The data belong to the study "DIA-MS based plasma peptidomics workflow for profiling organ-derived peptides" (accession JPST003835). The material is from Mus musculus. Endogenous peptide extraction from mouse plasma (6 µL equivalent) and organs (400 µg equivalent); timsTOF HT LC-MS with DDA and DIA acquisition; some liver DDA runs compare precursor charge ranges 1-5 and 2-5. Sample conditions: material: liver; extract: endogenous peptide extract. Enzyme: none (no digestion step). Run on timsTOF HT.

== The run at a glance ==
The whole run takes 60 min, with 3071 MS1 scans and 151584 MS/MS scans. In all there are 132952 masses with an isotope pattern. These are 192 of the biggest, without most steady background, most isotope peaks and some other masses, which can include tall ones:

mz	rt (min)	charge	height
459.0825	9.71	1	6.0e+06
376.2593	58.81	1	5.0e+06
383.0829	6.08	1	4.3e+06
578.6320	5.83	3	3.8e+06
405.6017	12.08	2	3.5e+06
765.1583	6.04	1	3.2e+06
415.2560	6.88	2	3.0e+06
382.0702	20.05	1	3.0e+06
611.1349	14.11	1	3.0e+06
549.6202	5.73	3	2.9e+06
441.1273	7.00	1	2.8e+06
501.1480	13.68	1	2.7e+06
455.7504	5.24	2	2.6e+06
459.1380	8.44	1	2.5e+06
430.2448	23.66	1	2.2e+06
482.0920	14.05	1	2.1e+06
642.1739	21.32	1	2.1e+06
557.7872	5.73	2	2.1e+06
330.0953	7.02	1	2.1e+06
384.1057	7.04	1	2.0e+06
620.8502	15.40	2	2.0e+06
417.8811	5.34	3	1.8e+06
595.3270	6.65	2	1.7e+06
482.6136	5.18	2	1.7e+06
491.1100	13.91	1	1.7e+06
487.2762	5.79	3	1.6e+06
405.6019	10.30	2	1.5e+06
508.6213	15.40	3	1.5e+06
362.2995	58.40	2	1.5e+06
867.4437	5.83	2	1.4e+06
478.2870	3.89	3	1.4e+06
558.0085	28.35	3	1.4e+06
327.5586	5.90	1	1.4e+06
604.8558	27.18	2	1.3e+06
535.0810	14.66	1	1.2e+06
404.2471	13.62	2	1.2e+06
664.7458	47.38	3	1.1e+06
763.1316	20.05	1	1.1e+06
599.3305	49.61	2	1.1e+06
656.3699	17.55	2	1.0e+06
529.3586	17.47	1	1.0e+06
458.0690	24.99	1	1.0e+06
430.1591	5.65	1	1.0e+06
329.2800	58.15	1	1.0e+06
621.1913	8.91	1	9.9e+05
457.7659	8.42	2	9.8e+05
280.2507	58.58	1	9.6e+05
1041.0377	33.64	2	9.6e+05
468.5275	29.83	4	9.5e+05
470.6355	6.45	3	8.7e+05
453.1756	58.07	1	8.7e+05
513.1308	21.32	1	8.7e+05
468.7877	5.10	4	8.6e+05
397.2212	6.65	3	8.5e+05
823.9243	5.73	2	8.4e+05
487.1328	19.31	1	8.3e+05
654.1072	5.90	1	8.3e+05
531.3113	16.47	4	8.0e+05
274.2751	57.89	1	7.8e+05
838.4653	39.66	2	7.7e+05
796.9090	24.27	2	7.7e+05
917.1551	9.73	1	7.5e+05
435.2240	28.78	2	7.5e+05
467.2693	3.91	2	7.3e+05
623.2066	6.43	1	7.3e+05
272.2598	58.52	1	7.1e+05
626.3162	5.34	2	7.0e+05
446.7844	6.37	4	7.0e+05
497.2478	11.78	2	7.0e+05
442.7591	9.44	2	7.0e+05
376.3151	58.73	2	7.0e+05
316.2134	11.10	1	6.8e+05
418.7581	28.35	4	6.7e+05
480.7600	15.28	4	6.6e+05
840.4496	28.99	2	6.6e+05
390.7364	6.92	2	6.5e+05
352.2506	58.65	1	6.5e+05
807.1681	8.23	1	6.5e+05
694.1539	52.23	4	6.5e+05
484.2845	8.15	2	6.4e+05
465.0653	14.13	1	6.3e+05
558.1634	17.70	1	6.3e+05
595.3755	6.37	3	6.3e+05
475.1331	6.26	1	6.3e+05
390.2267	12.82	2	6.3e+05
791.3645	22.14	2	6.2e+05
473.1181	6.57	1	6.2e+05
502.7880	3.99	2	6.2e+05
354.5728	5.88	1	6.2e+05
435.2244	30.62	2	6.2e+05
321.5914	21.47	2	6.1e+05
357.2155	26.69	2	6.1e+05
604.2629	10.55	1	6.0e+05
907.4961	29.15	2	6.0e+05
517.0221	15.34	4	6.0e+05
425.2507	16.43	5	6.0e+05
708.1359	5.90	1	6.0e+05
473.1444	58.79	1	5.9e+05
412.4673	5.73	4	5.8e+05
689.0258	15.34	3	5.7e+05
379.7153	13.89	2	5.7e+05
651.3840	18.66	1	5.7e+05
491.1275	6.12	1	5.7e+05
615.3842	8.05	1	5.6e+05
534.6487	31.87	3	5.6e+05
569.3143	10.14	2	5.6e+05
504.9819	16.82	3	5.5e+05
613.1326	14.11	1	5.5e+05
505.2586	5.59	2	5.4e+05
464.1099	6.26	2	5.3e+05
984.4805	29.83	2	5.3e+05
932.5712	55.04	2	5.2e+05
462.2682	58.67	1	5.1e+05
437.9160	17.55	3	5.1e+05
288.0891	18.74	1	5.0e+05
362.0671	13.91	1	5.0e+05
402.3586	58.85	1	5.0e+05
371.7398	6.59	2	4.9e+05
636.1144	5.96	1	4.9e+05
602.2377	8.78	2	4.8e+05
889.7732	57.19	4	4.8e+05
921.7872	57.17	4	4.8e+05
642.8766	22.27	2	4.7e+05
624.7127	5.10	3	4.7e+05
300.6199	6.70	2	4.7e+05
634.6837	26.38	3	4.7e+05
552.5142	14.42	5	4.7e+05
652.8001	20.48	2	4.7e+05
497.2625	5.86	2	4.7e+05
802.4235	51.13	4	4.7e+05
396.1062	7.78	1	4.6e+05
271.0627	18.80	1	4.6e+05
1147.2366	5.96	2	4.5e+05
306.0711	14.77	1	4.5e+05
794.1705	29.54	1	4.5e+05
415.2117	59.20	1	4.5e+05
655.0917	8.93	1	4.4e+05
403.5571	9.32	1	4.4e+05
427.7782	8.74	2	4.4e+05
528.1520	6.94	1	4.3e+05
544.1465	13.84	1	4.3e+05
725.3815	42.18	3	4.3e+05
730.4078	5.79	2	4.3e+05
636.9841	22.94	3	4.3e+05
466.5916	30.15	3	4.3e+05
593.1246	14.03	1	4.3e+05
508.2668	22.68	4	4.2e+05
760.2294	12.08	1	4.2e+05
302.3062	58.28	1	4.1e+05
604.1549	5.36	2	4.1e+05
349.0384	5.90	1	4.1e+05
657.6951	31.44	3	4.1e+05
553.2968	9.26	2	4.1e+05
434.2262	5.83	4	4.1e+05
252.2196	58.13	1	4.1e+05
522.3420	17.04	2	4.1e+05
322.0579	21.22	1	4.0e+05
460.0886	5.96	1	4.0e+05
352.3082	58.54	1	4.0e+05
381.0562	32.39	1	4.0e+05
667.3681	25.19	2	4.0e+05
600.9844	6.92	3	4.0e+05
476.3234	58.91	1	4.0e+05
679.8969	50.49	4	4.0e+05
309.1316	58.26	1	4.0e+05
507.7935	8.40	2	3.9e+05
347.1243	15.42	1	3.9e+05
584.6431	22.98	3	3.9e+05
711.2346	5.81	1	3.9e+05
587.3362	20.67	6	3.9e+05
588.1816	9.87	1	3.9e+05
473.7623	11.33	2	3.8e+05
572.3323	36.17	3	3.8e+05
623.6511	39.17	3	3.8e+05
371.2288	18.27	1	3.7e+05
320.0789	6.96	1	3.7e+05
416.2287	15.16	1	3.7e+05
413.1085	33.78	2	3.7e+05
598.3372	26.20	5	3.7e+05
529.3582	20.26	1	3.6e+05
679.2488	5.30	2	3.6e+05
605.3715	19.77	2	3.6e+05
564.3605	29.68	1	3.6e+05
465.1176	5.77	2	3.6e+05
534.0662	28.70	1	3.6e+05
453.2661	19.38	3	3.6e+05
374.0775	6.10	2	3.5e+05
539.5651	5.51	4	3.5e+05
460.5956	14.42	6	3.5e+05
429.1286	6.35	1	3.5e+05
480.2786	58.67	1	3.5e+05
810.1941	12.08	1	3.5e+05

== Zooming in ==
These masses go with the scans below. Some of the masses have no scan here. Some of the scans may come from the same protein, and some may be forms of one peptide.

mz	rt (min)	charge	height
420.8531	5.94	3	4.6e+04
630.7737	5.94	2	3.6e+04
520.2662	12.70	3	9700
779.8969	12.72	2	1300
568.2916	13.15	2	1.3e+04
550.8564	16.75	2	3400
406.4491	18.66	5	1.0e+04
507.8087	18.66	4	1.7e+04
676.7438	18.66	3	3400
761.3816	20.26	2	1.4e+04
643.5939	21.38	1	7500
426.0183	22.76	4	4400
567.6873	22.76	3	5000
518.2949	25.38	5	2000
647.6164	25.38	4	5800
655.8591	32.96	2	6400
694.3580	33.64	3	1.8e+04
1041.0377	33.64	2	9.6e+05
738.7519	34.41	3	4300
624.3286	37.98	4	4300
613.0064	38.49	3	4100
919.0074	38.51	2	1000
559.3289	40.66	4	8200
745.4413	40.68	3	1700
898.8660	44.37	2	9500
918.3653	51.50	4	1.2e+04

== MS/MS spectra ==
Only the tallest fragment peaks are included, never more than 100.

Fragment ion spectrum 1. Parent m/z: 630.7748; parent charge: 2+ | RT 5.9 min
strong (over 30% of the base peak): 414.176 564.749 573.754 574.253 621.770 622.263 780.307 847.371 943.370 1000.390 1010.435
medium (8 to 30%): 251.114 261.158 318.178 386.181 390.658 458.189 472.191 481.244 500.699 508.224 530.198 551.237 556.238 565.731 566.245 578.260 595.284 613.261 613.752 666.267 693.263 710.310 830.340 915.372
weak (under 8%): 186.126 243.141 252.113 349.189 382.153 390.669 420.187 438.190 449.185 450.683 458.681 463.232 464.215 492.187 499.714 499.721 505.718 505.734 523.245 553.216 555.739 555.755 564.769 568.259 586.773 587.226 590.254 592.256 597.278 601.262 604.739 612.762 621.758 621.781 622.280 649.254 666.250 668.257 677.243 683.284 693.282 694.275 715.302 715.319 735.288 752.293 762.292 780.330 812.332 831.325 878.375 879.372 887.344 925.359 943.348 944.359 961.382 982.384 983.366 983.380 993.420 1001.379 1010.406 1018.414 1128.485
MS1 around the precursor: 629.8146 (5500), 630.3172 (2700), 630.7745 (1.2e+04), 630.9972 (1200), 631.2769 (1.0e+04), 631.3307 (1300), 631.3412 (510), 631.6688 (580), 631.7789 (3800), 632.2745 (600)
Rank 1: [Acetyl]-AHYHDNYGKN [99%]
Labelled peaks: 261.158: y2, 318.178: y3, 481.244: y4, 595.284: y5, 710.310: y6, 847.371: y7, 1010.435: y8, 505.718: y8++, 574.253: y9++, 251.114: b2, 414.176: b3, 551.237: b4, 666.267: b5, 780.307: b6, 390.658: b6++, 943.370: b7, 472.191: b7++, 1000.390: b8, 500.699: b8++, 1128.485: b9, 564.749: b9++, 463.232: y4-H2O, 464.215: y4-NH3, 578.260: y5-NH3, 693.282: y6-NH3, 830.340: y7-NH3, 993.420: y8-NH3, 565.731: y9-NH3++, 762.292: b6-H2O, 925.359: b7-H2O, 982.384: b8-H2O, 983.366: b8-NH3, 492.187: b8-NH3++, 555.739: b9-H2O++, 556.238: b9-NH3++, 386.181: a3, 523.245: a4, 915.372: a7, 621.770: prec-H2O++, 622.263: prec-NH3++, 186.126: internal GK, 349.189: internal YGK, 438.190: internal HYH, 530.198: internal YHDN, 553.216: internal HYHD

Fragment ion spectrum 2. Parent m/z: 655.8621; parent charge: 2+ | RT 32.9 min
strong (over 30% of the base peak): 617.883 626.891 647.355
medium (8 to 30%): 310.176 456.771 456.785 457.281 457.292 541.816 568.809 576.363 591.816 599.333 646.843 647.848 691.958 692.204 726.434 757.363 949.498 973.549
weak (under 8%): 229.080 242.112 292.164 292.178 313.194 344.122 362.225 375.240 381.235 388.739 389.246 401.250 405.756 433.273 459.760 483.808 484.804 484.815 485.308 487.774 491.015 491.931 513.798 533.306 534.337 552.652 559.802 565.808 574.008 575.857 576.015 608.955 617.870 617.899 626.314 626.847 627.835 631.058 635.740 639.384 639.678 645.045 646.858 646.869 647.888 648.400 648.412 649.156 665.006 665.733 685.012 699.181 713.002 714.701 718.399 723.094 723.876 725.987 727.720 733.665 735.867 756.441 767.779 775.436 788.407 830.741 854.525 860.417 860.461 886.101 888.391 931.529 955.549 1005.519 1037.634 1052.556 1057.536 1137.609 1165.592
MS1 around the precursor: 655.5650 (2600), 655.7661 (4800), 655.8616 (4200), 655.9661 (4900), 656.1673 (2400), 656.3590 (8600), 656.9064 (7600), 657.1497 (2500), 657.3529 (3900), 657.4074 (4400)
Rank 1: [Acetyl]-ADDLKRFLYK [90%]
Labelled peaks: 310.176: y2, 726.434: y5, 854.525: y6, 541.816: y8++, 599.333: y9++, 229.080: b2, 292.164: y2-H2O, 533.306: y8-NH3++, 646.858: prec-H2O++, 647.355: prec-NH3++

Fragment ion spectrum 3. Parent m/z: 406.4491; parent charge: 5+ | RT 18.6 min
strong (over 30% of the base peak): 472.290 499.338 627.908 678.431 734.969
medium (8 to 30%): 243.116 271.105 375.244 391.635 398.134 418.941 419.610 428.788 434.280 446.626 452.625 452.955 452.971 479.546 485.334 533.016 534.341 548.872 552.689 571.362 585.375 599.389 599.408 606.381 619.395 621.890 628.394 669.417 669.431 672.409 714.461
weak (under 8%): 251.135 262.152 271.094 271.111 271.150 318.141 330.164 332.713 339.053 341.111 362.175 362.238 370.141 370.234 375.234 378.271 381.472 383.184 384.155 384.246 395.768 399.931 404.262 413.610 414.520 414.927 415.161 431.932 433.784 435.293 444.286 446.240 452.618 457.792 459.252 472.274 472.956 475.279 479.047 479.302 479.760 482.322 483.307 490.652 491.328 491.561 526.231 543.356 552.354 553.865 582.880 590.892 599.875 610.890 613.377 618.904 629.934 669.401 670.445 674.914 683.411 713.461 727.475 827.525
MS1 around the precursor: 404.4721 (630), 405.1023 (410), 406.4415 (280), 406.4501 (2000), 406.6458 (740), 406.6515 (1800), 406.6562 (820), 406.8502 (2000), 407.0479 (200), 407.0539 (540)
Rank 1: NPYGKITGTVKRKLPSRL [99%]
Labelled peaks: 375.234: y3, 472.290: y4, 585.375: y5, 713.461: y6, 435.293: y7++, 499.338: y8++, 548.872: y9++, 599.389: y10++, 399.931: y10+++, 627.908: y11++, 418.941: y11+++, 678.431: y12++, 452.618: y12+++, 734.969: y13++, 533.016: y14+++, 827.525: y15++, 606.381: y16+++, 618.904: y11-H2O++, 619.395: y11-NH3++, 669.417: y12-H2O++, 415.161: b4-NH3, 446.240: internal PYGK

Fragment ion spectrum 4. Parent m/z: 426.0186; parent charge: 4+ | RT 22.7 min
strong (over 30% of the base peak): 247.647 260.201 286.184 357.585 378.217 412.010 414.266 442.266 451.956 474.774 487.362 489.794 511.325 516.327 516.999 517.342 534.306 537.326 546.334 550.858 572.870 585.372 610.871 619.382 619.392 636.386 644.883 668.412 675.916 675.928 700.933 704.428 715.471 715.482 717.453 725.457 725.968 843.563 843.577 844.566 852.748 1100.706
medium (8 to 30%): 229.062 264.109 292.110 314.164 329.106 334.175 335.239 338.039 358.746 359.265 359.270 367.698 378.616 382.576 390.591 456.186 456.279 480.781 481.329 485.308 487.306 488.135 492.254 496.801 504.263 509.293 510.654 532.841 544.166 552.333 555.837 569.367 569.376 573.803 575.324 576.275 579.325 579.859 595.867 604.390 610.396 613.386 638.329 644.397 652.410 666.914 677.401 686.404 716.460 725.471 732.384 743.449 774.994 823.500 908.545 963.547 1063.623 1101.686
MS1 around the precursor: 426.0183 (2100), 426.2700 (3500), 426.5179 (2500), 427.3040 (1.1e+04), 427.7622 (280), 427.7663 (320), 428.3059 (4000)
Rank 1: GPPVIHSGIKDLKVLK [99%]
Labelled peaks: 260.201: y2, 359.265: y3, 487.362: y4, 715.471: y6, 843.563: y7, 1100.706: y10, 550.858: y10++, 619.382: y11++, 675.928: y12++, 725.457: y13++, 516.327: y14+++, 610.871: y11-NH3++, 666.914: y12-H2O++, 716.460: y13-H2O++, 456.279: internal DLKV, 485.308: internal KDLK, 534.306: internal PVIHS

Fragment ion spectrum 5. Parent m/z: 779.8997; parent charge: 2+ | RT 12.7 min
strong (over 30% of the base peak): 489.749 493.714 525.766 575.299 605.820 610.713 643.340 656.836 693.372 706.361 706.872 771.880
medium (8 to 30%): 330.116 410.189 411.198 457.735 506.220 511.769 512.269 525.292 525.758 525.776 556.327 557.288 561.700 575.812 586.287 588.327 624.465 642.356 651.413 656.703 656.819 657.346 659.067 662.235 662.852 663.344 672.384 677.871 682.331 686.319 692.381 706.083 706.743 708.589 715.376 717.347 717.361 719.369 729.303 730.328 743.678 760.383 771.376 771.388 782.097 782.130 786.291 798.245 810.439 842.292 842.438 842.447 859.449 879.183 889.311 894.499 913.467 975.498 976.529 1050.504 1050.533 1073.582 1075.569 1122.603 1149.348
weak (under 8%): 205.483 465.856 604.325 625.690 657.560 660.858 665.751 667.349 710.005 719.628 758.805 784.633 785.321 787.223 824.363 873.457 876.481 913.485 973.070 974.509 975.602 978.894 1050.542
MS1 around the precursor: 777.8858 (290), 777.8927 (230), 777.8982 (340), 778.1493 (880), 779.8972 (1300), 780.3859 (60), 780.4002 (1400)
Rank 1: SFNHVTRAHVYVE [99%]
Labelled peaks: 410.189: y3, 717.361: y6, 873.457: y7, 974.509: y8, 1073.582: y9, 605.820: y10++, 662.852: y11++, 686.319: b6, 842.438: b7, 913.467: b8, 1050.533: b9, 525.766: b9++, 575.299: b10++, 656.836: b11++, 706.361: b12++, 771.376: prec-NH3++

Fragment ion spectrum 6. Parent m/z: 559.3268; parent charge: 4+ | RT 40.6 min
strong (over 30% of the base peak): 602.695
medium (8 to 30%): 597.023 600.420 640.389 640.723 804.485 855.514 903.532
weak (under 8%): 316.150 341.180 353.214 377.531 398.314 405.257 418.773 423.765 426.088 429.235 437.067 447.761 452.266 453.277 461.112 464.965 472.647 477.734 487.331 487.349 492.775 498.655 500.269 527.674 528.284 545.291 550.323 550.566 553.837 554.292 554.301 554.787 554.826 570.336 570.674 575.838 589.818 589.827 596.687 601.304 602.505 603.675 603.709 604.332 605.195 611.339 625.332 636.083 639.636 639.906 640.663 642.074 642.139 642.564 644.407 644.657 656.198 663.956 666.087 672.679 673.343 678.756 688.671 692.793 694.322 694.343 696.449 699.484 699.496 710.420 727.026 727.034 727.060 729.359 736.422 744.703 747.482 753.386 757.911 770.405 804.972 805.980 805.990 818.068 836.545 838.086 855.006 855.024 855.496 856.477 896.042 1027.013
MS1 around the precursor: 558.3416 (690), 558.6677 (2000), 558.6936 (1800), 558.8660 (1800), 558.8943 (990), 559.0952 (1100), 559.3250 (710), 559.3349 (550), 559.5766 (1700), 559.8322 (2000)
Rank 1: SDIIPTDTIKNTVHVLAKLR [99%]
Labelled peaks: 487.331: y4, 600.420: y5, 699.484: y6, 836.545: y7, 418.773: y7++, 639.906: y11++, 696.449: y12++, 804.485: y14++, 855.006: y15++, 570.336: y15+++, 903.532: y16++, 602.695: y16+++, 640.389: y17+++, 316.150: b3, 429.235: b4, 554.826: prec-H2O++++, 640.723: y17+++ isotope, 855.514: y15++ isotope

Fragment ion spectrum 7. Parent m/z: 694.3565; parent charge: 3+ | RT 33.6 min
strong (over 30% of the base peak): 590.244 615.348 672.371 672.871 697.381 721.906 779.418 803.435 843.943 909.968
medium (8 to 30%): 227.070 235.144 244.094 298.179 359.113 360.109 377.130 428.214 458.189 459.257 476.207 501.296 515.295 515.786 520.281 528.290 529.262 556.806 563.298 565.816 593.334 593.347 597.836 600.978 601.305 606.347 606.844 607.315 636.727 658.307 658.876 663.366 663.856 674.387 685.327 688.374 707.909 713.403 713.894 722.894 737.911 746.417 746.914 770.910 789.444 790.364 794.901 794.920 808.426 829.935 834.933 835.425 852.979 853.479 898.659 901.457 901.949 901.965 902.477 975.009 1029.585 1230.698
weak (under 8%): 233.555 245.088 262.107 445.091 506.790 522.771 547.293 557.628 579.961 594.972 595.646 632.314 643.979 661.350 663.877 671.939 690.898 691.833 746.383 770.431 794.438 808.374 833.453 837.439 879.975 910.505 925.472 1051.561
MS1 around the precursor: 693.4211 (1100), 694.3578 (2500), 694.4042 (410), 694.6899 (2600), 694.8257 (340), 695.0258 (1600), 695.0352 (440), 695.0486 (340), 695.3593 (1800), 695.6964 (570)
Rank 1: YVPVTTFKNLQTVNVDEN [99%]
Labelled peaks: 262.107: y2, 377.130: y3, 476.207: y4, 590.244: y5, 790.364: y7, 909.968: y16++, 459.257: b4, 661.350: b6, 808.426: b7, 746.417: b13++, 803.435: b14++, 852.979: b15++, 975.009: b17++, 244.094: y2-H2O, 359.113: y3-H2O, 360.109: y3-NH3, 458.189: y4-H2O, 901.457: y16-NH3++, 688.374: b12-NH3++, 737.911: b13-NH3++, 794.438: b14-H2O++, 794.920: b14-NH3++, 901.965: b16-NH3++, 235.144: a2, 298.179: internal PVT, 428.214: internal VNVD, 674.387: internal PVTTFK, 746.914: b13++ isotope

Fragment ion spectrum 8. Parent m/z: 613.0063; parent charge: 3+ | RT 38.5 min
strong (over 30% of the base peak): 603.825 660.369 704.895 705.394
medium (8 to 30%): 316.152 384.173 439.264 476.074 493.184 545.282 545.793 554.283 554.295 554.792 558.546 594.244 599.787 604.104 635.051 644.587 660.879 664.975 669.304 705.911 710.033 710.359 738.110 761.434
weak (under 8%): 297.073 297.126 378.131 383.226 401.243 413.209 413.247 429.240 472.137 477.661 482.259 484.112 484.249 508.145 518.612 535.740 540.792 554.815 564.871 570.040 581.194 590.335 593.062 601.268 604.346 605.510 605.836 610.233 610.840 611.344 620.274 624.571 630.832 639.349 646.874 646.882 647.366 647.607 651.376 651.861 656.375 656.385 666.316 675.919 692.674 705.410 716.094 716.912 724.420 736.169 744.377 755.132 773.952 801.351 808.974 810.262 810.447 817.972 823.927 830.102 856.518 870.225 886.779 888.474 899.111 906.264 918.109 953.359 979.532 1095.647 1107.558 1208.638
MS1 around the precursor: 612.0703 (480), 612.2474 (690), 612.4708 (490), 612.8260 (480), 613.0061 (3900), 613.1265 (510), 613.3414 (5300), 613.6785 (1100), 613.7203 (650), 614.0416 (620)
Against scan 6, the neutral mass is about 397.28 Da lighter. Recurring here: that scan's b3 and b4. Moved by the same mass, divided by the ion's charge: that scan's y7 to 439.264 (y4 here), y14++ to 605.836 (y11++ here), y15++ to 656.375 (y12++ here), y16++ to 704.895 (y13++ here).
Rank 1: SDIIPTDTIKNTVHVLA [90%]
Labelled peaks: 439.264: y4, 1095.647: y10, 605.836: y11++, 656.375: y12++, 704.895: y13++, 761.434: y14++, 817.972: y15++, 316.152: b3, 429.240: b4, 647.366: y12-H2O++, 808.974: y15-H2O++, 705.394: y13++ isotope

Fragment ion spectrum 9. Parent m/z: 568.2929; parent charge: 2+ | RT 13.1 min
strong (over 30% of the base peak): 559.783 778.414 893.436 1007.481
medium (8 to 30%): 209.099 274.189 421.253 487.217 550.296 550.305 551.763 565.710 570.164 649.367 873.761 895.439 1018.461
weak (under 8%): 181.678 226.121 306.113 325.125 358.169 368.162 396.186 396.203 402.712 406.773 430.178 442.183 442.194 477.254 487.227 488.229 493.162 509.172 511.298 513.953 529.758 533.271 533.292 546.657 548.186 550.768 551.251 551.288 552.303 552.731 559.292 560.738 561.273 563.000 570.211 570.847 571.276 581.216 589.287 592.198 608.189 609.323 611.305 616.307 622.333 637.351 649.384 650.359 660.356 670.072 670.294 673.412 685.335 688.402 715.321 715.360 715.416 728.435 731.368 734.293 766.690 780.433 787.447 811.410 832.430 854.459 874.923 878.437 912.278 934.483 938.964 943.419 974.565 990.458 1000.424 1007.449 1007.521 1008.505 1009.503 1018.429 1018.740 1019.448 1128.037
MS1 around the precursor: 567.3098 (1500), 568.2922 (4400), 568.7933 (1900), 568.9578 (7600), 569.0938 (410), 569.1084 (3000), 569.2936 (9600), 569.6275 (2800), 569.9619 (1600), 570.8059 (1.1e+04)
Rank 1: KNDEVEFVR [99%]
Labelled peaks: 274.189: y2, 421.253: y3, 550.296: y4, 649.367: y5, 778.414: y6, 893.436: y7, 1007.481: y8, 358.169: b3, 487.217: b4, 715.321: b6, 533.271: y4-NH3, 990.458: y8-NH3, 226.121: b2-NH3, 559.292: prec-H2O++, 559.783: prec-NH3++

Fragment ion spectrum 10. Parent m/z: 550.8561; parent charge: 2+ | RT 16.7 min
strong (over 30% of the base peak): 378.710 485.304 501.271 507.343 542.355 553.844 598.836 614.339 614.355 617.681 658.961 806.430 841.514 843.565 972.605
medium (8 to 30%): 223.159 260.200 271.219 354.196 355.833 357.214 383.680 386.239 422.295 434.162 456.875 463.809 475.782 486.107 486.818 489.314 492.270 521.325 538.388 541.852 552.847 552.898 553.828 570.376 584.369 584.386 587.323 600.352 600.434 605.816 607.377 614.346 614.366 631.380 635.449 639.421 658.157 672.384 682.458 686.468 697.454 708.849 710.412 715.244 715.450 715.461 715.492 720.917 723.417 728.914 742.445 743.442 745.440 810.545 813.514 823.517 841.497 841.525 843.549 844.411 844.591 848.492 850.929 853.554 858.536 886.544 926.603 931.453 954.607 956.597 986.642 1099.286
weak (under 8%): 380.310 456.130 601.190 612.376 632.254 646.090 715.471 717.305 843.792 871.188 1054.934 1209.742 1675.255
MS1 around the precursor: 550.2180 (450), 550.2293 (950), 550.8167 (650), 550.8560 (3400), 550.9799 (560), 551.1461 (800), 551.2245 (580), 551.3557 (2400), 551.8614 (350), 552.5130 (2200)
Compared with scan 4, this peptide measures about 600.35 Da lighter. The peaks in common include that scan's y2, y6 and y7.
Rank 1: SGIKDLKVLK [99%]
Labelled peaks: 260.200: y2, 600.434: y5, 715.471: y6, 843.565: y7, 422.295: y7++, 507.343: y9++, 386.239: b4, 501.271: b5, 614.355: b6, 742.445: b7, 841.514: b8, 954.607: b9, 697.454: y6-H2O, 823.517: b8-H2O, 926.603: a9, 541.852: prec-H2O++, 357.214: internal IKD, 542.355: prec-H2O++ isotope

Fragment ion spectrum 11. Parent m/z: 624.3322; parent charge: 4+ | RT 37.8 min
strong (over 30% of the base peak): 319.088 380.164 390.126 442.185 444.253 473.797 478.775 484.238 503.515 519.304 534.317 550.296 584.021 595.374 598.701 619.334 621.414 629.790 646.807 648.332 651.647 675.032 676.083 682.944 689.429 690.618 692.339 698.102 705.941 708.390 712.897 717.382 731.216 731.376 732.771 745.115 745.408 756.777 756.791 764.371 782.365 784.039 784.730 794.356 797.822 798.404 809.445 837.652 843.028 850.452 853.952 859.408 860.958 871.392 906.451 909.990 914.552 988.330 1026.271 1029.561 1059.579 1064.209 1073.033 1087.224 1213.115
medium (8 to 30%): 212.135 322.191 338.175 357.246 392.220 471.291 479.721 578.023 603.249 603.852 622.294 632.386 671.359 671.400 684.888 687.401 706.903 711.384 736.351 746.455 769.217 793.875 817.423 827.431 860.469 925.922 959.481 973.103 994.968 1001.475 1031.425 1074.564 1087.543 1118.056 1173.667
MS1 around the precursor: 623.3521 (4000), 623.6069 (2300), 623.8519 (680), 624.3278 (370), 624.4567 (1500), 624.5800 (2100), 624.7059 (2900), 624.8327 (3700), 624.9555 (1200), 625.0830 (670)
Rank 1: no reliable match

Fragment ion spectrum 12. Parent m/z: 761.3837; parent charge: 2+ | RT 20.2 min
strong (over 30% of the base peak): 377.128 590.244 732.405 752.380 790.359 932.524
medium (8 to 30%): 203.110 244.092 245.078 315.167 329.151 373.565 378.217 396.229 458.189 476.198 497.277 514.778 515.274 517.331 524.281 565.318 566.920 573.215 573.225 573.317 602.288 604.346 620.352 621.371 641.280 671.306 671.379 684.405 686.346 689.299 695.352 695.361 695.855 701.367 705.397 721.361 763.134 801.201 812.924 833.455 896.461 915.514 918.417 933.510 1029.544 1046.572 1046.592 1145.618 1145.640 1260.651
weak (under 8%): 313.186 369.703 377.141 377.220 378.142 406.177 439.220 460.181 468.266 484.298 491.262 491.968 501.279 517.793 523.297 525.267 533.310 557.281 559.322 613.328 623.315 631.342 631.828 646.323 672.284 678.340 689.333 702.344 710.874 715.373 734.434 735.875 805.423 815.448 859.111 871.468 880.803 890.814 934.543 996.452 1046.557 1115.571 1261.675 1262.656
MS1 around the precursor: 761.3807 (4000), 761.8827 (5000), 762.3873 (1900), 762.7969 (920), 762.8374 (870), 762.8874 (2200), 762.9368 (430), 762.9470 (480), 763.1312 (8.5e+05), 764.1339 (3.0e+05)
Against scan 7, this peptide measures about 559.29 Da lighter. Shared peaks include that scan's y3, y4, y5 and y7. Moved by the same mass, divided by the ion's charge: that scan's b15++ to 573.317 (b10++ here), b17++ to 695.352 (b12++ here).
Rank 1: TFKNLQTVNVDEN [99%]
Labelled peaks: 377.128: y3, 476.198: y4, 590.244: y5, 689.299: y6, 790.359: y7, 918.417: y8, 377.220: b3, 491.262: b4, 604.346: b5, 732.405: b6, 833.455: b7, 932.524: b8, 1046.557: b9, 1145.640: b10, 573.317: b10++, 1260.651: b11, 695.352: b12++, 244.092: y2-H2O, 245.078: y2-NH3, 458.189: y4-H2O, 573.215: y5-NH3, 671.306: y6-H2O, 672.284: y6-NH3, 702.344: y12-NH3++, 715.373: b6-NH3, 815.448: b7-H2O, 1029.544: b9-NH3, 514.778: b9-H2O++, 515.274: b9-NH3++, 686.346: b12-H2O++, 752.380: prec-H2O++, 313.186: internal VNV, 315.167: internal TVN

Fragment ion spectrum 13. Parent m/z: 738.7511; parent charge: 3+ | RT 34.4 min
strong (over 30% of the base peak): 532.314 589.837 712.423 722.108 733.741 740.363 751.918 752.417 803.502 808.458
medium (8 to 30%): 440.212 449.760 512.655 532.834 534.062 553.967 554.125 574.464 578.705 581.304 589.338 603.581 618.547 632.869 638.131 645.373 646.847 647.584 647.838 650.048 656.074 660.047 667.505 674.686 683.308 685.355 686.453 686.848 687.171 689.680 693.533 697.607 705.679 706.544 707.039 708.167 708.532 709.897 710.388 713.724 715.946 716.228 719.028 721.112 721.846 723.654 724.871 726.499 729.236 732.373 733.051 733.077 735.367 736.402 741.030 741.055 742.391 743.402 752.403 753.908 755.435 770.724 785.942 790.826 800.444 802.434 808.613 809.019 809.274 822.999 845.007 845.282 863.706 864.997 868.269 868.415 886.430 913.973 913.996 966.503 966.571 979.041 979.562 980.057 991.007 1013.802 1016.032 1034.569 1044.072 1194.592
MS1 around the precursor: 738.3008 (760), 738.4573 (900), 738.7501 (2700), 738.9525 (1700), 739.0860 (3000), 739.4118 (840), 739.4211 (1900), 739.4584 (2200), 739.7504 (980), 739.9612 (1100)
Rank 1: KEEVLLPLDNPYGKITGTVK [99%]
Labelled peaks: 803.502: y8, 966.571: y9, 532.314: y10++, 589.338: y11++, 646.847: y12++, 751.918: y14++, 808.458: y15++, 864.997: y16++, 979.041: y18++, 712.423: b6, 1034.569: b19++, 743.402: y14-NH3++, 733.077: prec-NH3+++, 752.417: y14++ isotope

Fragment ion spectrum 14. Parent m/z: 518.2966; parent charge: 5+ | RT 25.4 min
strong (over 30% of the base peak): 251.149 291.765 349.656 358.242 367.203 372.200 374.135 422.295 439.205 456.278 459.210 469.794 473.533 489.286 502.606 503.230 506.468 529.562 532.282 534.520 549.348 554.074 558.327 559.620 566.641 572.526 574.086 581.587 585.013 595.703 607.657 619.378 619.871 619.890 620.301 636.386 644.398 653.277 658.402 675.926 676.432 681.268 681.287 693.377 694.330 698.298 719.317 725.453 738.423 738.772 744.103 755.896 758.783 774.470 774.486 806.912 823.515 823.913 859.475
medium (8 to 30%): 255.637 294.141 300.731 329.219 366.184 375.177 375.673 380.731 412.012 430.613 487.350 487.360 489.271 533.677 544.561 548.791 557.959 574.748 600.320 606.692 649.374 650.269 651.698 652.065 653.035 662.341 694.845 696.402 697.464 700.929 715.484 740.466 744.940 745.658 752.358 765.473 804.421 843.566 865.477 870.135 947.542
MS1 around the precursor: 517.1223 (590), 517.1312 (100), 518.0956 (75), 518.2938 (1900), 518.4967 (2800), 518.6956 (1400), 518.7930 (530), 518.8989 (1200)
Relative to scan 4, this peptide measures about 886.40 Da heavier. The peaks in common include scan 4's y4, y6, y7, y11++, y12++ and y13++.
Rank 1: EVEQMRNGPPVIHSGIKDLKVLK [90%]
Labelled peaks: 487.360: y4, 300.731: y5++, 715.484: y6, 358.242: y6++, 843.566: y7, 422.295: y7++, 619.378: y11++, 675.926: y12++, 725.453: y13++, 744.103: y20+++, 697.464: y6-H2O, 765.473: y14-NH3++, 676.432: y12++ isotope

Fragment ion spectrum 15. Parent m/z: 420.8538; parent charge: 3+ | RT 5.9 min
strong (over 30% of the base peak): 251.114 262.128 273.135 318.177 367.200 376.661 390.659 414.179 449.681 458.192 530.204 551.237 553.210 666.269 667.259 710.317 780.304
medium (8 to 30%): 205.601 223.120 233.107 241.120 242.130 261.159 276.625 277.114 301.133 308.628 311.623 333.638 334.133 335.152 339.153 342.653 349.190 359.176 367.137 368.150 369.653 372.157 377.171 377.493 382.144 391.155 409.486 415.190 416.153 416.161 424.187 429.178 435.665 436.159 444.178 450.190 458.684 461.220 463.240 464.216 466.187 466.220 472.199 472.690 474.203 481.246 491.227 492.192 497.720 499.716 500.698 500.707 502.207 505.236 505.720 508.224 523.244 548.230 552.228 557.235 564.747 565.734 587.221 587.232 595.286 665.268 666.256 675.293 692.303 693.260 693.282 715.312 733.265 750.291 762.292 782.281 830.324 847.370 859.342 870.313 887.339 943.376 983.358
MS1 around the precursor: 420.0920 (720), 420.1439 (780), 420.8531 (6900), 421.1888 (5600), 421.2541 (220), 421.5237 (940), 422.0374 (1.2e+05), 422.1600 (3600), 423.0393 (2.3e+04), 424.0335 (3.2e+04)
Same neutral mass as scan 1, at another charge and at about the same time. Shared peaks include that scan's b9++, y2, y3, y4, y5, y6, y7 and y8++.
Rank 1: [Acetyl]-AHYHDNYGKN [99%]
Labelled peaks: 261.159: y2, 318.177: y3, 481.246: y4, 241.120: y4++, 595.286: y5, 710.317: y6, 847.370: y7, 424.187: y7++, 505.720: y8++, 251.114: b2, 414.179: b3, 551.237: b4, 666.269: b5, 333.638: b5++, 780.304: b6, 390.659: b6++, 943.376: b7, 500.698: b8++, 564.747: b9++, 464.216: y4-NH3, 692.303: y6-H2O, 693.282: y6-NH3, 415.190: y7-H2O++, 565.734: y9-NH3++, 233.107: b2-H2O, 762.292: b6-H2O, 382.144: b6-NH3++, 983.358: b8-NH3, 492.192: b8-NH3++, 223.120: a2, 523.244: a4, 349.190: internal YGK, 367.137: internal HDN, 530.204: internal YHDN

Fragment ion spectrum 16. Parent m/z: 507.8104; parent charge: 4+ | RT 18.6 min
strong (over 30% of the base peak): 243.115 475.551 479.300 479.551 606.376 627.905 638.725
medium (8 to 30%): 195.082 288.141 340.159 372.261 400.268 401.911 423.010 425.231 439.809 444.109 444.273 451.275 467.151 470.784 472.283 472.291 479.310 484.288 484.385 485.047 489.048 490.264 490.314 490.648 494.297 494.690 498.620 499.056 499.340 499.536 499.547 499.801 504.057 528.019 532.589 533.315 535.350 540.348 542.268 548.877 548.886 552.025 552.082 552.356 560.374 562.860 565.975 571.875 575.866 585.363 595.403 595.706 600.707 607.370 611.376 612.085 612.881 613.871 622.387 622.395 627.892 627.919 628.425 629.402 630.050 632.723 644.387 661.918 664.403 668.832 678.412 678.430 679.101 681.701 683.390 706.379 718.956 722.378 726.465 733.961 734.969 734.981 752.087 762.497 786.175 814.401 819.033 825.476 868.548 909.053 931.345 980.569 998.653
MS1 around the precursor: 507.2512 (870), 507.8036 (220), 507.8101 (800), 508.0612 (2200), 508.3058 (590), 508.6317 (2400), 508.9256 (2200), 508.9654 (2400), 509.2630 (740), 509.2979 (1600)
The same neutral mass as scan 3, at another charge and at about the same time. Shared peaks include that scan's y4, y5, y8++, y9++, y11++, y12++, y13++ and y16+++.
Rank 1: NPYGKITGTVKRKLPSRL [99%]
Labelled peaks: 472.291: y4, 585.363: y5, 499.340: y8++, 548.877: y9++, 627.905: y11++, 678.430: y12++, 734.969: y13++, 490.314: y13+++, 552.025: y15+++, 909.053: y16++, 606.376: y16+++, 638.725: y17+++, 479.300: y17++++, 540.348: y9-NH3++, 726.465: y13-NH3++, 542.268: b5-H2O, 814.401: b8-NH3, 479.551: y17++++ isotope, 490.648: y13+++ isotope, 552.356: y15+++ isotope

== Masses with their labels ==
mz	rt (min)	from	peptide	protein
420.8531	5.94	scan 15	[Acetyl]-AHYHDNYGKN	Uox
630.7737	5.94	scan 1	[Acetyl]-AHYHDNYGKN	Uox
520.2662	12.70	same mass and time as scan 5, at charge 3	SFNHVTRAHVYVE	Uox
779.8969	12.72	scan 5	SFNHVTRAHVYVE	Uox
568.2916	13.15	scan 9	KNDEVEFVR	Uox
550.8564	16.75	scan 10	SGIKDLKVLK	Uox
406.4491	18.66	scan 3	NPYGKITGTVKRKLPSRL	Uox
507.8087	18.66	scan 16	NPYGKITGTVKRKLPSRL	Uox
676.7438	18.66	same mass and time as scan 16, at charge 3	NPYGKITGTVKRKLPSRL	Uox
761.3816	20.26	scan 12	TFKNLQTVNVDEN	Rpl31
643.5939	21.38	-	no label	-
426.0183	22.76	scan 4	GPPVIHSGIKDLKVLK	Uox
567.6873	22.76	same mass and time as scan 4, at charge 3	GPPVIHSGIKDLKVLK	Uox
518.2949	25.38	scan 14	EVEQMRNGPPVIHSGIKDLKVLK	Uox
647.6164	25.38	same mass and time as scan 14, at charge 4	EVEQMRNGPPVIHSGIKDLKVLK	Uox
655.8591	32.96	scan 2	[Acetyl]-ADDLKRFLYK	Lamtor3
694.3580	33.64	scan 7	YVPVTTFKNLQTVNVDEN	Rpl31
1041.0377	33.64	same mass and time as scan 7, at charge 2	YVPVTTFKNLQTVNVDEN	Rpl31
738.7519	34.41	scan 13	KEEVLLPLDNPYGKITGTVK	Uox
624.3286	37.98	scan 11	no label	-
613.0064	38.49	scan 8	SDIIPTDTIKNTVHVLA	Uox
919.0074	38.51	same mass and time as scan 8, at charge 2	SDIIPTDTIKNTVHVLA	Uox
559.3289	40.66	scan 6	SDIIPTDTIKNTVHVLAKLR	Uox
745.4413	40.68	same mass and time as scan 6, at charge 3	SDIIPTDTIKNTVHVLAKLR	Uox
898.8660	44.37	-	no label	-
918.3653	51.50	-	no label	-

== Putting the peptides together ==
- Scans 1, 3, 4, 5, 6, 8, 9, 10, 13, 14, 15 and 16: 10 peptides of Uricase (Uox, P25688). These scans cover residues 2-18, 63-82, 101-113, 142-164 and 277-303 of its 303 residues.
- Scans 7 and 12: 2 peptides of Large ribosomal subunit protein eL31 (Rpl31, P62900). These scans cover residues 108-125 of its 125 residues.